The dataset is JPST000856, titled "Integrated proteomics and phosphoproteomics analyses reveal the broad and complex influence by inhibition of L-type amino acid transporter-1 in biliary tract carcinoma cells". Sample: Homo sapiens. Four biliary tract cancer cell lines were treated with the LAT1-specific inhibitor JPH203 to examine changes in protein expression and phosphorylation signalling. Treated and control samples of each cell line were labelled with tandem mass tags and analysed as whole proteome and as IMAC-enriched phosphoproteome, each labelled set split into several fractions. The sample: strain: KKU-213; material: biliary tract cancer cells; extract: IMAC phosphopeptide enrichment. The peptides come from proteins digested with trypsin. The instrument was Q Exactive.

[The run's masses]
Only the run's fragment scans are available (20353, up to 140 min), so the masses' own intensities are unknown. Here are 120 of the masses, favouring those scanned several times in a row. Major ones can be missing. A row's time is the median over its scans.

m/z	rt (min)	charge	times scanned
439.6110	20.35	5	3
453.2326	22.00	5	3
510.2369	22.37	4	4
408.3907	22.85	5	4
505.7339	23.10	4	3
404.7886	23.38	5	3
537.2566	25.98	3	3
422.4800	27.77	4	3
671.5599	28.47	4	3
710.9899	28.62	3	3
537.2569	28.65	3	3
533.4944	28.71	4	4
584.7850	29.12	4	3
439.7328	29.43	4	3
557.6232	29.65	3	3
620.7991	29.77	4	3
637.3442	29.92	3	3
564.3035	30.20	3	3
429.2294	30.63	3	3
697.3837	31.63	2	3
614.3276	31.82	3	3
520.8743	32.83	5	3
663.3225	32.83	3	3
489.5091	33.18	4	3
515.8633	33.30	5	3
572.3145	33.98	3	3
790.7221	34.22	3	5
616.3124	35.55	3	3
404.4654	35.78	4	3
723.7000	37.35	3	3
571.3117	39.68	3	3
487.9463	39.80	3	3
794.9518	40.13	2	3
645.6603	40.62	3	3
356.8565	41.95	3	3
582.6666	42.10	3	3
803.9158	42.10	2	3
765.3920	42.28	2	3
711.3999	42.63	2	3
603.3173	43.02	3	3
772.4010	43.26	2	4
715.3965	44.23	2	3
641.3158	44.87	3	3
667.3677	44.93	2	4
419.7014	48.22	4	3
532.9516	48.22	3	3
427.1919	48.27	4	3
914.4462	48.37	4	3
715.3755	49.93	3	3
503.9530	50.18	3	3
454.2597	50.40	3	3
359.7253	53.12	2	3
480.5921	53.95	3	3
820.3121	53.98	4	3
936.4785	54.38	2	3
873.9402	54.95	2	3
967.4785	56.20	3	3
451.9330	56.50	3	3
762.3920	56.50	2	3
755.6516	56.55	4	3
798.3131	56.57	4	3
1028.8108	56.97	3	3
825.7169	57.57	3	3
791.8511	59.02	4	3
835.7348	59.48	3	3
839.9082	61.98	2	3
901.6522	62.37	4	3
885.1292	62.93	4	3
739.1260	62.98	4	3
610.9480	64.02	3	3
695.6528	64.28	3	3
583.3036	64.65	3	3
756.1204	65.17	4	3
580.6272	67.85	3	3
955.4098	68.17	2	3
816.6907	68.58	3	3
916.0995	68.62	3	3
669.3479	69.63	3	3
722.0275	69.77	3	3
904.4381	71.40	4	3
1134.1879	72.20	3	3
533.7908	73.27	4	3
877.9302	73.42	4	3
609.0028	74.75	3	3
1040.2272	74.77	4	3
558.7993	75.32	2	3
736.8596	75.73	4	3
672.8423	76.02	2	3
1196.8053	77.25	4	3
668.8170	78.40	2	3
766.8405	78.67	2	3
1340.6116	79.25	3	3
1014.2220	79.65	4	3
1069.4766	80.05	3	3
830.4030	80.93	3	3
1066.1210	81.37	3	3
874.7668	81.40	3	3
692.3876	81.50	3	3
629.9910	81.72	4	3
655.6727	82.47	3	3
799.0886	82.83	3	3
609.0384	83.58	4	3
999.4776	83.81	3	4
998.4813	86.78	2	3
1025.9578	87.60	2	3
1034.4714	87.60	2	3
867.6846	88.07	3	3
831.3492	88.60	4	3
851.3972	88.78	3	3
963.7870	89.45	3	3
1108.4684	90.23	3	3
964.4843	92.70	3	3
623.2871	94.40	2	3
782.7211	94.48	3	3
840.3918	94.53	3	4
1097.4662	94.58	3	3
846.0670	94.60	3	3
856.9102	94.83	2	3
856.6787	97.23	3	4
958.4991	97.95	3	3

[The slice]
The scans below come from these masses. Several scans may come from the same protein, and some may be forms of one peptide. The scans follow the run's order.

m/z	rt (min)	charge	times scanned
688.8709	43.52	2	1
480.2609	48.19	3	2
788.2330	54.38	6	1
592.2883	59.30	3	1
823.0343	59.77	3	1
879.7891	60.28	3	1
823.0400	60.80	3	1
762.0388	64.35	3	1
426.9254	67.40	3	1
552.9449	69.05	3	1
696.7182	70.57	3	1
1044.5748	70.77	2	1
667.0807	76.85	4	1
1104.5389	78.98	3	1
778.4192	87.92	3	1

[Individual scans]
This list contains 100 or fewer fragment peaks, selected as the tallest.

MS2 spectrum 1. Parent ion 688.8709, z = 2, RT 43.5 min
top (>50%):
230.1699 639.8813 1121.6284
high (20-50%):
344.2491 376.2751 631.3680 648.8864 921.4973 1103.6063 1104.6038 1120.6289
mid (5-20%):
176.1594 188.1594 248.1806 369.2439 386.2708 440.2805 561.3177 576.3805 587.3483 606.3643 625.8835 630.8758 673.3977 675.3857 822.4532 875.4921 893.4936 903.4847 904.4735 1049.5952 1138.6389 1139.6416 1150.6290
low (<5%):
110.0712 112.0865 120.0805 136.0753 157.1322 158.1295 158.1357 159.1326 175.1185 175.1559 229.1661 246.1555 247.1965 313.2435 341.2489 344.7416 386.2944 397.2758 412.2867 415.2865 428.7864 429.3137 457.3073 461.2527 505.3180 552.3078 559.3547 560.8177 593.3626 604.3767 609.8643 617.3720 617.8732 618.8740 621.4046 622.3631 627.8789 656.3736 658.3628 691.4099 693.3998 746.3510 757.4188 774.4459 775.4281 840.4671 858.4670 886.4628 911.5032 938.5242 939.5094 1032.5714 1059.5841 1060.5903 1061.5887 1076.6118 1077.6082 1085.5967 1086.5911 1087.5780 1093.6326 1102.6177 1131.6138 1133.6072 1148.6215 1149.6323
Likeliest peptide: (+229.16)-RAFS(+79.97)TEK(+229.16)
Match probability: 80%
Also possible: (+229.16)-RAFST(+79.97)EK(+229.16), 20%
Source protein: Actin-related protein 10 (ACTR10, Q9NZ32)
Explained peaks (best match):
639.8813: parent-H3PO4++
230.1699: tag ion
376.2751: y1
386.2708: b1
893.4936: y6-H3PO4
675.3857: y4-H3PO4
822.4532: y5-H3PO4
576.3805: a3
606.3643: y3
673.3977: b4-H3PO4
440.2805: b2-NH3
587.3483: b3-NH3
903.4847: b6-H3PO4
457.3073: b2
505.3180: y2
604.3767: b3
429.3137: a2
120.0805: imm. F
774.4459: b5-H3PO4
112.0865: imm. R-NH3

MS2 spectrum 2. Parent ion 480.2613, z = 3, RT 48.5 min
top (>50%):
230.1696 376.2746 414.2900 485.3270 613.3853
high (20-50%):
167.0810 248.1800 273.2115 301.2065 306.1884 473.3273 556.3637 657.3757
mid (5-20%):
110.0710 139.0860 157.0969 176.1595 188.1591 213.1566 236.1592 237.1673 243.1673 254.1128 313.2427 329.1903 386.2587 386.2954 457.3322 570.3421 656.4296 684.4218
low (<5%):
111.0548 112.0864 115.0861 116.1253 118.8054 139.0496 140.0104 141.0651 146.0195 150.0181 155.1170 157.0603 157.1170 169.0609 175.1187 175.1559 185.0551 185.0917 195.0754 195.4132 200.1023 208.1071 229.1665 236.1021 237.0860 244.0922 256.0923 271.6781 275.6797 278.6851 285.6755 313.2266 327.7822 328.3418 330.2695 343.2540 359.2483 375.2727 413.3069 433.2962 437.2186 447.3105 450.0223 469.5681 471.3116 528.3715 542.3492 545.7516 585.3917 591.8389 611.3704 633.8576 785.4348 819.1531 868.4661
Likeliest peptide: (+229.16)-ALAAGADS(+79.97)PK(+229.16)
Match probability: 99%
Source protein: TBC1 domain family member 10B (TBC1D10B, Q4KMP7)
Explained peaks:
485.3270: b3
376.2746: y1
230.1696: tag ion
414.2900: b2
613.3853: b5
301.2065: b1
556.3637: b4
473.3273: y2
657.3757: y4-H3PO4
273.2115: a1
237.1673: y2++
386.2954: a2
457.3322: a3
329.1903: y4-H3PO4++
684.4218: b6
656.4296: a6
542.3492: y3-H3PO4
271.6781: y3-H3PO4++
528.3715: a4
785.4348: y6-H3PO4
585.3917: a5
244.0922: internal GAD
200.1023: internal AAG
359.2483: y1-NH3
868.4661: b8-H3PO4

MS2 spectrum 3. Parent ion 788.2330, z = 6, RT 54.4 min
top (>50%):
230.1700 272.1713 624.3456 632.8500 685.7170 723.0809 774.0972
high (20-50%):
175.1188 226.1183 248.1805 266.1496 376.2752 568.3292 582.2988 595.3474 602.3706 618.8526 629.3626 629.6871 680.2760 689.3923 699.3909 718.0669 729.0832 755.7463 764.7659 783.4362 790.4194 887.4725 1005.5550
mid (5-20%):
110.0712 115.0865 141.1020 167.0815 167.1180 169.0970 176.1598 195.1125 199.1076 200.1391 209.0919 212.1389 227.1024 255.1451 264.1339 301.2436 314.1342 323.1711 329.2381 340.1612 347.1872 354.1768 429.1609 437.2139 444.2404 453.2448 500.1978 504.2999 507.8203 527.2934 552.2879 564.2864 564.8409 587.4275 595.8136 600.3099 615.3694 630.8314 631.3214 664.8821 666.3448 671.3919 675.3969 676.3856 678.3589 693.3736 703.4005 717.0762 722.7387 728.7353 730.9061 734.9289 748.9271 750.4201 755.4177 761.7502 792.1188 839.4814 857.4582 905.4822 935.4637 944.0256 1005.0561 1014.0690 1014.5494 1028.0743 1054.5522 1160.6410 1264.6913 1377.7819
Likeliest peptide: (+229.16)-VHEPPREDAAPTK(+229.16)PAPPAPPPPQNLQPESDAPQQPGSS(+79.97)PR at M+1
Match probability: 80%
Also possible: (+229.16)-VHEPPREDAAPTK(+229.16)PAPPAPPPPQNLQPESDAPQQPGS(+79.97)SPR at M+1, 10%
Source protein: Nuclear receptor corepressor 2 (NCOR2, Q9Y618)
Explained peaks (best match):
230.1700: tag ion
774.0972: b18+++
685.7170: b15+++
272.1713: y2
582.2988: y6-H3PO4
629.6871: b13+++
680.2760: y6
266.1496: internal PAP
175.1188: y1
718.0669: b16+++
429.1609: internal PESD
329.2381: b1
354.1768: internal PQQ
935.4637: y9-H3PO4
1028.0743: b15++
437.2139: internal PPQN
666.3448: b10++
631.3214: internal PPPPQN
301.2436: a1
110.0712: imm. H
1160.6410: b18++
453.2448: internal PQNL
678.3589: internal PPQNLQ
255.1451: y2-NH3
500.1978: internal PESDA
340.1612: internal PQN
323.1711: internal PPQ
944.0256: b13++
630.8314: b9++
314.1342: internal PES
750.4201: b17+++

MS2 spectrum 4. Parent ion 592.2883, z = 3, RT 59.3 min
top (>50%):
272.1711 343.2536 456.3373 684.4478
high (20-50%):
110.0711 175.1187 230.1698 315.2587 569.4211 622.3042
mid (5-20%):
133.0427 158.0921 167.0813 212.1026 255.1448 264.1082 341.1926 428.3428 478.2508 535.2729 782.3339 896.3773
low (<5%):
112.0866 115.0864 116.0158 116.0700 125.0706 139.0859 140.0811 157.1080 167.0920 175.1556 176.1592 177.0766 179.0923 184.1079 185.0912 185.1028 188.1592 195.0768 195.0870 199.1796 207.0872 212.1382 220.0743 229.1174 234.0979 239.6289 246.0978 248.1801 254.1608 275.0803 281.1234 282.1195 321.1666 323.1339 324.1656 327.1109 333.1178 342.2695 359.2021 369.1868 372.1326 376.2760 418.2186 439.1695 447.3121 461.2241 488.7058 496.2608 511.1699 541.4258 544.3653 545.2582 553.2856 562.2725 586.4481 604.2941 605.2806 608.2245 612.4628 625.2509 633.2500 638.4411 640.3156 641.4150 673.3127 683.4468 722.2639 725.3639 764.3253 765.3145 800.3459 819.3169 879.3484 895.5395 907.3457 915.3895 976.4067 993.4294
Likeliest peptide: (+229.16)-LLIDPNC(+57.02)SGHS(+79.97)PR
Match probability: 99%
Source protein: Microprocessor complex subunit DGCR8 (DGCR8, Q8WYQ5)
Explained peaks:
684.4478: b4
456.3373: b2
272.1711: y2
343.2536: b1
230.1698: tag ion
110.0711: imm. H
175.1187: y1
569.4211: b3
315.2587: a1
622.3042: y6-H3PO4
535.2729: y5-H3PO4
782.3339: y7-H3PO4
212.1026: internal PN
428.3428: a2
341.1926: y3-H3PO4
478.2508: y4-H3PO4
133.0427: imm. C(cam)
255.1448: y2-NH3
896.3773: y8-H3PO4
264.1082: internal SGH-H2O
158.0921: y1-NH3
541.4258: a3
195.0870: internal GH
254.1608: y2-H2O
993.4294: y9-H3PO4
112.0866: imm. R-NH3
184.1079: internal PN-CO
895.5395: b6
167.0920: internal GH-CO
229.1174: internal ID
372.1326: internal PNC(+57.02)
439.1695: y3
239.6289: y4-H3PO4++
633.2500: y5
282.1195: internal SGH
275.0803: internal NC(+57.02)
157.1080: y1-H2O

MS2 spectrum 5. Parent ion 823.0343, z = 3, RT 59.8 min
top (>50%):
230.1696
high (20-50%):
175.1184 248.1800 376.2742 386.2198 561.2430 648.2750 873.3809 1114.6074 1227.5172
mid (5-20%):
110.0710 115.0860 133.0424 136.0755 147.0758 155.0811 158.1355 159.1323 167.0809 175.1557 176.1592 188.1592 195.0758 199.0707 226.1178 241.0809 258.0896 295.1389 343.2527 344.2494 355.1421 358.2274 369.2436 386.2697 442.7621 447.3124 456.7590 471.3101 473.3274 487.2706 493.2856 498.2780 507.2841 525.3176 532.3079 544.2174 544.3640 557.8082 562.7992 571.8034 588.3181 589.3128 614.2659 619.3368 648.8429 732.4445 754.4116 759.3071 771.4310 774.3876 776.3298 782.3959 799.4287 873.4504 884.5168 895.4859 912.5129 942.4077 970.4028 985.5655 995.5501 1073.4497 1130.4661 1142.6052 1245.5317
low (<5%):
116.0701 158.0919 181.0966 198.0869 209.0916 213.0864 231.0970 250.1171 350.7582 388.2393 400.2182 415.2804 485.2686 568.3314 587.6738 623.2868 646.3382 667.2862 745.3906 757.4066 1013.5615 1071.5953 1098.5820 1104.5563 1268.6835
Likeliest peptide: (+229.16)-RYSYLTEPGMS(+79.97)PQSPC(+57.02)ER
Match probability: 99%
Source protein: Isoform 2 of Ankyrin-3 (ANK3, Q12955-4) (or a close relative)
Explained peaks:
230.1696: tag ion
873.3809: y7
648.2750: y5
561.2430: y4
175.1184: y1
1114.6074: a7
1227.5172: y11-H3PO4
136.0755: imm. Y
619.3368: b3-NH3
1130.4661: y10-H3PO4
782.3959: b4-NH3
544.2174: y4-NH3
771.4310: a4
571.8034: b7++
456.7590: b5++
1142.6052: b7
776.3298: y6
386.2697: b1
498.2780: b6-H2O++
895.4859: b5-NH3
884.5168: a5
133.0424: imm. C(cam)
799.4287: b4
942.4077: y8-H3PO4
1073.4497: y9-H3PO4
562.7992: b7-H2O++
995.5501: b6-H2O
648.8429: b9++
912.5129: b5
759.3071: y6-NH3
614.2659: y11-H3PO4++
985.5655: a6
507.2841: b6++
532.3079: b2-NH3
158.0919: y1-NH3
400.2182: b4++
1013.5615: b6

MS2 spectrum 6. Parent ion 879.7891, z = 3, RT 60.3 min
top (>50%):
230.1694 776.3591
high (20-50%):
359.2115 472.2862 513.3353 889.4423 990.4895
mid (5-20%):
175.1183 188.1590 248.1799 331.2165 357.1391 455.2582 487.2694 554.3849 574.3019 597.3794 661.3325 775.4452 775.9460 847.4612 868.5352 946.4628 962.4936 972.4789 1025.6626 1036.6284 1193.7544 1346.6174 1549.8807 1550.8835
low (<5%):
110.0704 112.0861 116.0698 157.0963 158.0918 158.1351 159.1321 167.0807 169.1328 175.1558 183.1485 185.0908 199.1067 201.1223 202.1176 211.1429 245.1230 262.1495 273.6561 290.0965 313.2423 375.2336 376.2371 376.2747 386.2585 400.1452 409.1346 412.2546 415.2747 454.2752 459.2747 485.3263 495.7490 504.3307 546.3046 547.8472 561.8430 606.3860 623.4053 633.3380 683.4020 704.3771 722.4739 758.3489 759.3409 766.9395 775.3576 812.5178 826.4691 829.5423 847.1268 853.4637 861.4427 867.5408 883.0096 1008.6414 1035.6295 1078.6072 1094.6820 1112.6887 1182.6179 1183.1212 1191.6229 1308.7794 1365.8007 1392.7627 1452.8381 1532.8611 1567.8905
Likeliest peptide: (+229.16)-EQSSDLTPSGDVS(+79.97)PVK(+229.16)PLSR
Match probability: 99%
Source protein: Microprocessor complex subunit DGCR8 (DGCR8, Q8WYQ5)
Explained peaks:
776.3591: b5
230.1694: tag ion
513.3353: y7++
472.2862: y4
990.4895: b7
889.4423: b6
359.2115: b1
487.2694: b2
597.3794: y9-H3PO4++
175.1183: y1
574.3019: b3
1550.8835: y13-H3PO4 M+1
1025.6626: y7
357.1391: internal PSGD
331.2165: a1
775.9460: y13-H3PO4++ M+1
972.4789: b7-H2O
1549.8807: y13-H3PO4
775.4452: y13-H3PO4++
661.3325: b4
1193.7544: y9-H3PO4
962.4936: a7
455.2582: y4-NH3
1346.6174: b11
554.3849: internal PVK(+229.16)
861.4427: a6
183.1485: internal PL-CO
459.2747: a2
415.2747: y5++
829.5423: y5
546.3046: a3
1452.8381: y12-H3PO4
1094.6820: y8-H3PO4
847.1268: parent-H3PO4+++
167.0807: internal PS-H2O
158.0918: y1-NH3
262.1495: y2
812.5178: y5-NH3
547.8472: y8-H3PO4++
758.3489: b5-H2O
1183.1212: b19-H3PO4++
245.1230: y2-NH3
1365.8007: y11-H3PO4
112.0861: imm. R-NH3
185.0908: internal PS
157.0963: internal PS-CO
290.0965: internal SSD
201.1223: internal LS
211.1429: internal PL
454.2752: y4-H2O
633.3380: a4
504.3307: y7-H2O++
199.1067: internal TP
683.4020: y11-H3PO4++
1008.6414: y7-NH3
375.2336: y3
1308.7794: y10-H3PO4

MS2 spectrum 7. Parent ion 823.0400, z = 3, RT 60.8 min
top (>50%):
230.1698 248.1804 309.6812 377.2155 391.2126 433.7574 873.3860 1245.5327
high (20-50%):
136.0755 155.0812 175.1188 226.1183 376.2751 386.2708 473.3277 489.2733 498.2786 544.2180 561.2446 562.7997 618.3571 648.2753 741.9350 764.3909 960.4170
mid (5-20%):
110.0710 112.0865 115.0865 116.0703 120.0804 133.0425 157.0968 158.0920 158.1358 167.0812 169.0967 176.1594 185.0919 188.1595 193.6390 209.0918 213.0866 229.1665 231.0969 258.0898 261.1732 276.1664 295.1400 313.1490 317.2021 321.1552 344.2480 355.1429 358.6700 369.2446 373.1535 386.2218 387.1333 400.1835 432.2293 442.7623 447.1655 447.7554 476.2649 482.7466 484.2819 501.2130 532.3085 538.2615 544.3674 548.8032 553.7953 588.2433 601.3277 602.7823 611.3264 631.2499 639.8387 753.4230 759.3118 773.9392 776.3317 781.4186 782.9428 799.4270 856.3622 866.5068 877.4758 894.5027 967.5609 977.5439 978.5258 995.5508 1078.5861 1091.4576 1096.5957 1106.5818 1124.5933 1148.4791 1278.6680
The same precursor as scan 5. A modification may sit on another residue here, which would move the fragments between the two sites. The peaks in common include that scan's b1, y1, y4, y5, y6 and y7.
Likeliest peptide: (+229.16)-RYS(+79.97)YLTEPGMSPQSPC(+57.02)ER
Match probability: 99%
Source protein: Isoform 2 of Ankyrin-3 (ANK3, Q12955-4) (or a close relative)
Explained peaks:
230.1698: tag ion
873.3860: y7
309.6812: b3-H3PO4++
1245.5327: y11
391.2126: b4-H3PO4++
648.2753: y5
561.2446: y4
175.1188: y1
155.0812: internal PG
960.4170: y8
544.2180: y4-NH3
136.0755: imm. Y
618.3571: b3-H3PO4
562.7997: b7-H3PO4++
226.1183: internal PQ
498.2786: b6-H3PO4++
386.2708: b1
1124.5933: b7-H3PO4
1148.4791: y10
776.3317: y6
258.0898: internal PC(+57.02)
1091.4576: y9
313.1490: internal SPQ
538.2615: b6-H2O++
781.4186: b4-H3PO4
387.1333: internal PC(+57.02)E
759.3118: y6-NH3
447.7554: b5-H3PO4++
358.6700: b3++
157.0968: internal SP-CO
639.8387: b9-H3PO4++
133.0425: imm. C(cam)
193.6390: b1++
532.3085: b2-NH3
185.0919: internal SP
631.2499: y5-NH3
995.5508: b6-H3PO4
158.0920: y1-NH3
856.3622: y7-NH3
295.1400: internal SPQ-H2O
112.0865: imm. R-NH3
1278.6680: b9-H3PO4
373.1535: internal PGMS
894.5027: b5-H3PO4
167.0812: internal SP-H2O
447.1655: y3-NH3
400.1835: internal SPQS
611.3264: b8-H3PO4++
213.0866: internal TE-H2O
602.7823: b7-H2O++
231.0969: internal TE

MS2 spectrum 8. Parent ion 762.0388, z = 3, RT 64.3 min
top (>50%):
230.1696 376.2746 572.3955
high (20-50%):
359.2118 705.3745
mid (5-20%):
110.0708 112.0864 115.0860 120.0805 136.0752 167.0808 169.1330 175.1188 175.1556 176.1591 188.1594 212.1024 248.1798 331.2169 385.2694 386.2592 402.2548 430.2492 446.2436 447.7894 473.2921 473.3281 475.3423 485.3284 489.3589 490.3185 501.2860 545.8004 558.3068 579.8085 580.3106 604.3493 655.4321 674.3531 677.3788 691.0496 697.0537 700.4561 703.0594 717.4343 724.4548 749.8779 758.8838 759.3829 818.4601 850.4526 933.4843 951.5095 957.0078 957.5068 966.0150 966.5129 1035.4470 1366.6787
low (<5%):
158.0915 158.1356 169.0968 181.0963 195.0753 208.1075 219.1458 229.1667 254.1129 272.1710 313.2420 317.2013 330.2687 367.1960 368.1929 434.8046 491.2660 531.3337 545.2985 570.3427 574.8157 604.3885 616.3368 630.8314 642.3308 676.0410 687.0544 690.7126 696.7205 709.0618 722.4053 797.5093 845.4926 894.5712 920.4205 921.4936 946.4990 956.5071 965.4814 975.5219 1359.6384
Likeliest peptide: (+229.16)-EAAGFLDRS(+79.97)TSST(+79.97)PVK(+229.16)
Match probability: 45%
Also possible: (+229.16)-EAAGFLDRSTSS(+79.97)T(+79.97)PVK(+229.16), 15%; (+229.16)-EAAGFLDRSTS(+79.97)ST(+79.97)PVK(+229.16), 10%; (+229.16)-EAAGFLDRST(+79.97)SST(+79.97)PVK(+229.16), 10%
Source protein: Cysteine-rich protein 2-binding protein (KAT14, Q9H8E8)
Explained peaks (best match):
230.1696: tag ion
376.2746: y1
572.3955: y3
359.2118: b1
705.3745: b5
933.4843: b7
430.2492: b2
558.3068: b4
331.2169: a1
677.3788: a5
501.2860: b3
120.0805: imm. F
475.3423: y2
655.4321: y4-H3PO4
818.4601: b6
473.2921: a3
580.3106: b9-H3PO4++ M+1
579.8085: b9-H3PO4++
112.0864: imm. R-NH3
402.2548: a2
545.8004: b8++ M+1
545.2985: b8++

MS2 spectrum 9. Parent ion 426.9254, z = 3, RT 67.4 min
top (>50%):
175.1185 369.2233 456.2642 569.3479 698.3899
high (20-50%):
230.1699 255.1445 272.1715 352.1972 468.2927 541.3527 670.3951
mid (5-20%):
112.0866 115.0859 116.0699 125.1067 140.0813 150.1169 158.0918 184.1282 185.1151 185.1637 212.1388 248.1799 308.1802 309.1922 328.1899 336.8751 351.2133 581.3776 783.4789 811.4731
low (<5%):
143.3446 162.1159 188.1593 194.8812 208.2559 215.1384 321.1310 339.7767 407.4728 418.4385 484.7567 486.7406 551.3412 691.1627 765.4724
Likeliest peptide: (+229.16)-PELELVPPR
Match probability: 99%
Source protein: Nuclear receptor corepressor 2 (NCOR2, Q9Y618)
Explained peaks:
698.3899: b4
456.2642: b2
369.2233: y3
175.1185: y1
569.3479: b3
352.1972: y3-NH3
230.1699: tag ion
670.3951: a4
255.1445: y2-NH3
468.2927: y4
272.1715: y2
541.3527: a3
811.4731: b5
581.3776: y5
158.0918: y1-NH3
185.1151: y3++
783.4789: a5
112.0866: imm. R-NH3
351.2133: y3-H2O
551.3412: b3-H2O

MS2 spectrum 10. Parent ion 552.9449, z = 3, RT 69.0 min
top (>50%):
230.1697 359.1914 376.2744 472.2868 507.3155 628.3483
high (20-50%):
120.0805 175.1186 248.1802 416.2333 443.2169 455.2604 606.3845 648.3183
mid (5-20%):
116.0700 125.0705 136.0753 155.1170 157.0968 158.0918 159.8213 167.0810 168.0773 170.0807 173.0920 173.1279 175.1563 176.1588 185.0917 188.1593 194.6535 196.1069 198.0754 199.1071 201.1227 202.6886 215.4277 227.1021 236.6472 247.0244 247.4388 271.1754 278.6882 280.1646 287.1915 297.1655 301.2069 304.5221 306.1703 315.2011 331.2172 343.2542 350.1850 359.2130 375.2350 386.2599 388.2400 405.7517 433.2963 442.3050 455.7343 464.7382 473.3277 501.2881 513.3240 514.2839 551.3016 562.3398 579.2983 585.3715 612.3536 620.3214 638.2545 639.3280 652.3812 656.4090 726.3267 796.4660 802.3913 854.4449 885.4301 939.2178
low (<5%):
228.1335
Likeliest peptide: (+229.16)-GEYS(+79.97)PGTALPSLR
Match probability: 98%
Source protein: Transcription factor SOX-7 (SOX7, Q9BT81)
Explained peaks:
472.2868: y4
230.1697: tag ion
416.2333: b2
648.3183: b4-H3PO4
175.1186: y1
455.2604: y4-NH3
656.4090: y6
585.3715: y5
802.3913: b6-H3PO4
271.1754: y2-NH3
287.1915: b1
388.2400: a2
375.2350: y3
136.0753: imm. Y
796.4660: y8-H2O
158.0918: y1-NH3
579.2983: b3
551.3016: a3
236.6472: y4++
228.1335: y4-NH3++

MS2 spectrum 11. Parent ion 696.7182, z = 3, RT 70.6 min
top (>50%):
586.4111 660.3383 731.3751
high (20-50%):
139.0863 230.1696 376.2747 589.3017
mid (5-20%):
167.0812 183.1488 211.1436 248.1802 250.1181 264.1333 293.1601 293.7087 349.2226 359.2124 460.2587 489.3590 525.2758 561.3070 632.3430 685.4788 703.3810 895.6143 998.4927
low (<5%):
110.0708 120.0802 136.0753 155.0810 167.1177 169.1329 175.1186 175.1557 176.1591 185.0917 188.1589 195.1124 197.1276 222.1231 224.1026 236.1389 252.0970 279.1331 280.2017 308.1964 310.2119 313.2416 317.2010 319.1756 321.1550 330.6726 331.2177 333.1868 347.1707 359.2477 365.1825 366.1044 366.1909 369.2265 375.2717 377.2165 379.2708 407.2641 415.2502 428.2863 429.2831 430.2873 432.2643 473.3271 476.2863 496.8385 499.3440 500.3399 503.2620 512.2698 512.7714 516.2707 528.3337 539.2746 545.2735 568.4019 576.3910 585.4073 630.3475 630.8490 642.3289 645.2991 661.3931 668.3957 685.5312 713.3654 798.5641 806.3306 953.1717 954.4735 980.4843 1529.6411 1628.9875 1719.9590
Likeliest peptide: (+229.16)-ETEAAPTS(+79.97)PPIVPLK(+229.16)
Match probability: 80%
Also possible: (+229.16)-ETEAAPT(+79.97)SPPIVPLK(+229.16), 15%
Source protein: KAT8 regulatory NSL complex subunit 1 (KANSL1, Q7Z3B3)
Explained peaks (best match):
731.3751: b5
586.4111: y3
660.3383: b4
376.2747: y1
589.3017: b3
230.1696: tag ion
489.3590: y2
183.1488: internal PI-CO
685.4788: y4
703.3810: a5
359.2124: b1
632.3430: a4
211.1436: internal PI
460.2587: b2
895.6143: y6
561.3070: a3
998.4927: b8-H3PO4
293.7087: y3++
407.2641: internal PPIV
308.1964: internal PPI
713.3654: b5-H2O
798.5641: y5
331.2177: a1
195.1124: internal PP
310.2119: internal PIV
496.8385: y7++
568.4019: y3-H2O
642.3289: b4-H2O
169.1329: internal VP-CO
432.2643: a2
359.2477: y1-NH3
366.1044: internal PTS(+79.97)
167.1177: internal PP-CO
197.1276: internal VP

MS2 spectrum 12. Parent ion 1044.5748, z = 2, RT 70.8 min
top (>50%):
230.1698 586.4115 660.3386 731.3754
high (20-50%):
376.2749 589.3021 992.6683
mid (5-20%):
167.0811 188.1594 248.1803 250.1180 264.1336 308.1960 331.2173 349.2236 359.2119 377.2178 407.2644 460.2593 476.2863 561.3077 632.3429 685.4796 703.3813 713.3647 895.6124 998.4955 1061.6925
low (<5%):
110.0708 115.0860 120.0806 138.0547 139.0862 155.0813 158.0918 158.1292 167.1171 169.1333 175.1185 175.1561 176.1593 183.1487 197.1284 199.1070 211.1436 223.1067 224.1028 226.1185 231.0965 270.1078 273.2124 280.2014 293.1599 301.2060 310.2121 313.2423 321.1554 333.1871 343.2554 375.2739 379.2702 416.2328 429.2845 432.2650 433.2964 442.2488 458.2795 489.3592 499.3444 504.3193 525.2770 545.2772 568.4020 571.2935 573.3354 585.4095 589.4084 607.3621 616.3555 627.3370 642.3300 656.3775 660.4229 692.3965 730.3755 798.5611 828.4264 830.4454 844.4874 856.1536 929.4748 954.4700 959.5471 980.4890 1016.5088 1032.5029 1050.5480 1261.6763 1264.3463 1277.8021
Likeliest peptide: (+229.16)-ETEAAPTS(+79.97)PPIVPLK(+229.16)
Match probability: 99%
Source protein: KAT8 regulatory NSL complex subunit 1 (KANSL1, Q7Z3B3)
Explained peaks:
586.4115: y3
731.3754: b5
660.3386: b4
230.1698: tag ion
376.2749: y1
589.3021: b3
992.6683: y7
359.2119: b1
998.4955: b8-H3PO4
685.4796: y4
407.2644: internal PPIV
703.3813: a5
561.3077: a3
632.3429: a4
460.2593: b2
331.2173: a1
895.6124: y6
308.1960: internal PPI
713.3647: b5-H2O
1061.6925: y8-H3PO4
489.3592: y2
571.2935: b3-H2O
828.4264: b6
432.2650: a2
183.1487: internal PI-CO
642.3300: b4-H2O
211.1436: internal PI
798.5611: y5
929.4748: b7
504.3193: internal PPIVP
442.2488: b2-H2O
231.0965: internal TE
568.4020: y3-H2O
310.2121: internal PIV
199.1070: internal PT
169.1333: internal VP-CO
197.1284: internal VP

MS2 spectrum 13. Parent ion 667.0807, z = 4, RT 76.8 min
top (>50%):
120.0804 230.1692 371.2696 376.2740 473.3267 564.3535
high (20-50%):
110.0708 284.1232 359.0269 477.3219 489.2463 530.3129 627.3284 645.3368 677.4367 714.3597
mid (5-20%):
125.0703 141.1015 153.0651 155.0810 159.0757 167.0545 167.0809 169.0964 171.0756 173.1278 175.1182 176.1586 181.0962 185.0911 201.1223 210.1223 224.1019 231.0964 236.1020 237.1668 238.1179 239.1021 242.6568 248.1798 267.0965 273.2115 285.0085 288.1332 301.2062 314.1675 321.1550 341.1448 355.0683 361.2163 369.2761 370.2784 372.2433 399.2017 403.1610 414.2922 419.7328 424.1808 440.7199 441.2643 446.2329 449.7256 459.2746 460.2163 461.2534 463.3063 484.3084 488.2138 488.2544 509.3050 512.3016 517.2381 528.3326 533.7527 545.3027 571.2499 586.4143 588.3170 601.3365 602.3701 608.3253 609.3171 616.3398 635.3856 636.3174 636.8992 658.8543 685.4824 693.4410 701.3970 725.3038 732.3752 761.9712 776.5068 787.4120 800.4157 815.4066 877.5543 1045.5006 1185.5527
Likeliest peptide: (+229.16)-AASADSTTEGT(+79.97)PADGFTVLSTK(+229.16)
Match probability: 40%
Also possible: (+229.16)-AASADST(+79.97)TEGTPADGFTVLSTK(+229.16), 25%; (+229.16)-AASADSTT(+79.97)EGTPADGFTVLSTK(+229.16), 15%; (+229.16)-AASADS(+79.97)TTEGTPADGFTVLSTK(+229.16), 15%
Source protein: Core histone macro-H2A.1 (MACROH2A1, O75367)
Explained peaks (best match):
230.1692: tag ion
376.2740: y1
564.3535: y3
120.0804: imm. F
477.3219: y2
677.4367: y4
284.1232: internal PAD
645.3368: b5
530.3129: b4
627.3284: b5-H2O
714.3597: b6-H2O
301.2062: b1
372.2433: b2
459.2746: b3
776.5068: y5
341.1448: internal PADG
815.4066: b7-H2O
512.3016: b4-H2O
273.2115: a1
441.2643: b3-H2O
877.5543: y6
732.3752: b6
488.2138: internal PADGF
1045.5006: b9-H2O

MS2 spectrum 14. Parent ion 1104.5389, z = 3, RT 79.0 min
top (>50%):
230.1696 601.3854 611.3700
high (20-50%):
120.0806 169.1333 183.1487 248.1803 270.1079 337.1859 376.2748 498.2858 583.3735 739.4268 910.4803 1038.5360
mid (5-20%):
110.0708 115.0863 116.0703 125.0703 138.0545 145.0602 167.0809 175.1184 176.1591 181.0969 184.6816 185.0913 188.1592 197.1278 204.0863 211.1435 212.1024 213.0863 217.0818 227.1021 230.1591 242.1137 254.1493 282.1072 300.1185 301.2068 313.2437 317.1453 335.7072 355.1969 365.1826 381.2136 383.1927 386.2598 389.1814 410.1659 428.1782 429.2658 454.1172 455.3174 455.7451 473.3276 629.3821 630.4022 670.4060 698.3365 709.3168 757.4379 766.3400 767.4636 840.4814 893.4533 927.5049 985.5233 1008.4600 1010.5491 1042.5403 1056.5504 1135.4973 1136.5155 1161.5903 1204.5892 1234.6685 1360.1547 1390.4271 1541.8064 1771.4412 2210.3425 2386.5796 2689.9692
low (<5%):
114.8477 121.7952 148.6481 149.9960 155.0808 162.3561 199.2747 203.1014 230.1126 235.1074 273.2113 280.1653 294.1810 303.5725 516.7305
Likeliest peptide: no confident match

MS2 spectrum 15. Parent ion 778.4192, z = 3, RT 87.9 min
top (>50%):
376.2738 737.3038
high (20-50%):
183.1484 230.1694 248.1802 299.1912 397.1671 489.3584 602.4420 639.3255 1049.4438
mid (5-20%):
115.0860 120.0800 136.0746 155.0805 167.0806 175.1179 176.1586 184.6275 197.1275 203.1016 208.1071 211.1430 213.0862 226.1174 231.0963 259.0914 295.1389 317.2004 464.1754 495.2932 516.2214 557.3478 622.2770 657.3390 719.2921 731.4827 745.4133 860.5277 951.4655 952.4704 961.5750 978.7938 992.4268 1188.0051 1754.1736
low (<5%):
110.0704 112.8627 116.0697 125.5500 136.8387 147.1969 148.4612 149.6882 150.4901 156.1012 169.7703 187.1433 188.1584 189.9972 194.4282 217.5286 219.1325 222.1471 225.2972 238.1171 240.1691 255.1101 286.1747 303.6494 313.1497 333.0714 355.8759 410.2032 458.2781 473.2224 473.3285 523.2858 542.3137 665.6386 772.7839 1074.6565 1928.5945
Likeliest peptide: (+229.16)-S(+79.97)PQDPSAGPLLTEELIK(+229.16)
Match probability: 99%
Source protein: Regulation of nuclear pre-mRNA domain-containing protein 1B (RPRD1B, Q9NQG5)
Explained peaks:
376.2738: y1
737.3038: b4
489.3584: y2
230.1694: tag ion
183.1484: internal PL-CO
397.1671: b1
602.4420: y3
1049.4438: b8
639.3255: b4-H3PO4
731.4827: y4
961.5750: y6
860.5277: y5
231.0963: internal TE
203.1016: internal TE-CO
211.1430: internal PL
155.0805: internal GP
259.0914: internal EE
226.1174: internal PQ
719.2921: b4-H2O
622.2770: b3
951.4655: b8-H3PO4
213.0862: internal DP
992.4268: b7
473.2224: internal LTEE
523.2858: internal PSAGPL
1074.6565: y7
410.2032: internal PSAGP
313.1497: internal PSAG

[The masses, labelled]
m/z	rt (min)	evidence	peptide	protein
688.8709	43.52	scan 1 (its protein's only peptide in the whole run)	(+229.16)-RAFS(+79.97)TEK(+229.16) (site uncertain)	ACTR10 (rests on one peptide)
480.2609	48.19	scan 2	(+229.16)-ALAAGADS(+79.97)PK(+229.16)	TBC1D10B
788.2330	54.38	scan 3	(+229.16)-VHEPPREDAAPTK(+229.16)PAPPAPPPPQNLQPESDAPQQPGSS(+79.97)PR at M+1 (site uncertain)	NCOR2
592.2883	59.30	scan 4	(+229.16)-LLIDPNC(+57.02)SGHS(+79.97)PR	DGCR8
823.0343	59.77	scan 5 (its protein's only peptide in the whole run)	(+229.16)-RYSYLTEPGMS(+79.97)PQSPC(+57.02)ER	ANK3 (or a close relative) (rests on one peptide)
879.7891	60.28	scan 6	(+229.16)-EQSSDLTPSGDVS(+79.97)PVK(+229.16)PLSR	DGCR8
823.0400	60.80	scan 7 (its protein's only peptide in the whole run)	(+229.16)-RYS(+79.97)YLTEPGMSPQSPC(+57.02)ER	ANK3 (or a close relative) (rests on one peptide)
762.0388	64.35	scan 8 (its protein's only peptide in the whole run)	(+229.16)-EAAGFLDRS(+79.97)TSST(+79.97)PVK(+229.16) (site uncertain)	KAT14 (rests on one peptide)
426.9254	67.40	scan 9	(+229.16)-PELELVPPR	NCOR2
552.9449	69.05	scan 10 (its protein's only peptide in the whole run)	(+229.16)-GEYS(+79.97)PGTALPSLR	SOX7 (rests on one peptide)
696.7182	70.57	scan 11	(+229.16)-ETEAAPTS(+79.97)PPIVPLK(+229.16) (site uncertain)	KANSL1
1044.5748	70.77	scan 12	(+229.16)-ETEAAPTS(+79.97)PPIVPLK(+229.16)	KANSL1
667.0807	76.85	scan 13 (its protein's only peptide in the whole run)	(+229.16)-AASADSTTEGT(+79.97)PADGFTVLSTK(+229.16) (site uncertain)	MACROH2A1 (rests on one peptide)
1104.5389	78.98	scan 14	not assigned	-
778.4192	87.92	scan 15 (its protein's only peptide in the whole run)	(+229.16)-S(+79.97)PQDPSAGPLLTEELIK(+229.16)	RPRD1B (rests on one peptide)

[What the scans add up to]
- Scans 3 and 9: 2 peptides of Nuclear receptor corepressor 2 (NCOR2, Q9Y618). These scans cover residues 158-166 and 981-1020 of its 2514 residues.
- Scans 4 and 6: 2 peptides of Microprocessor complex subunit DGCR8 (DGCR8, Q8WYQ5). These scans cover residues 85-97 and 365-384 of its 773 residues.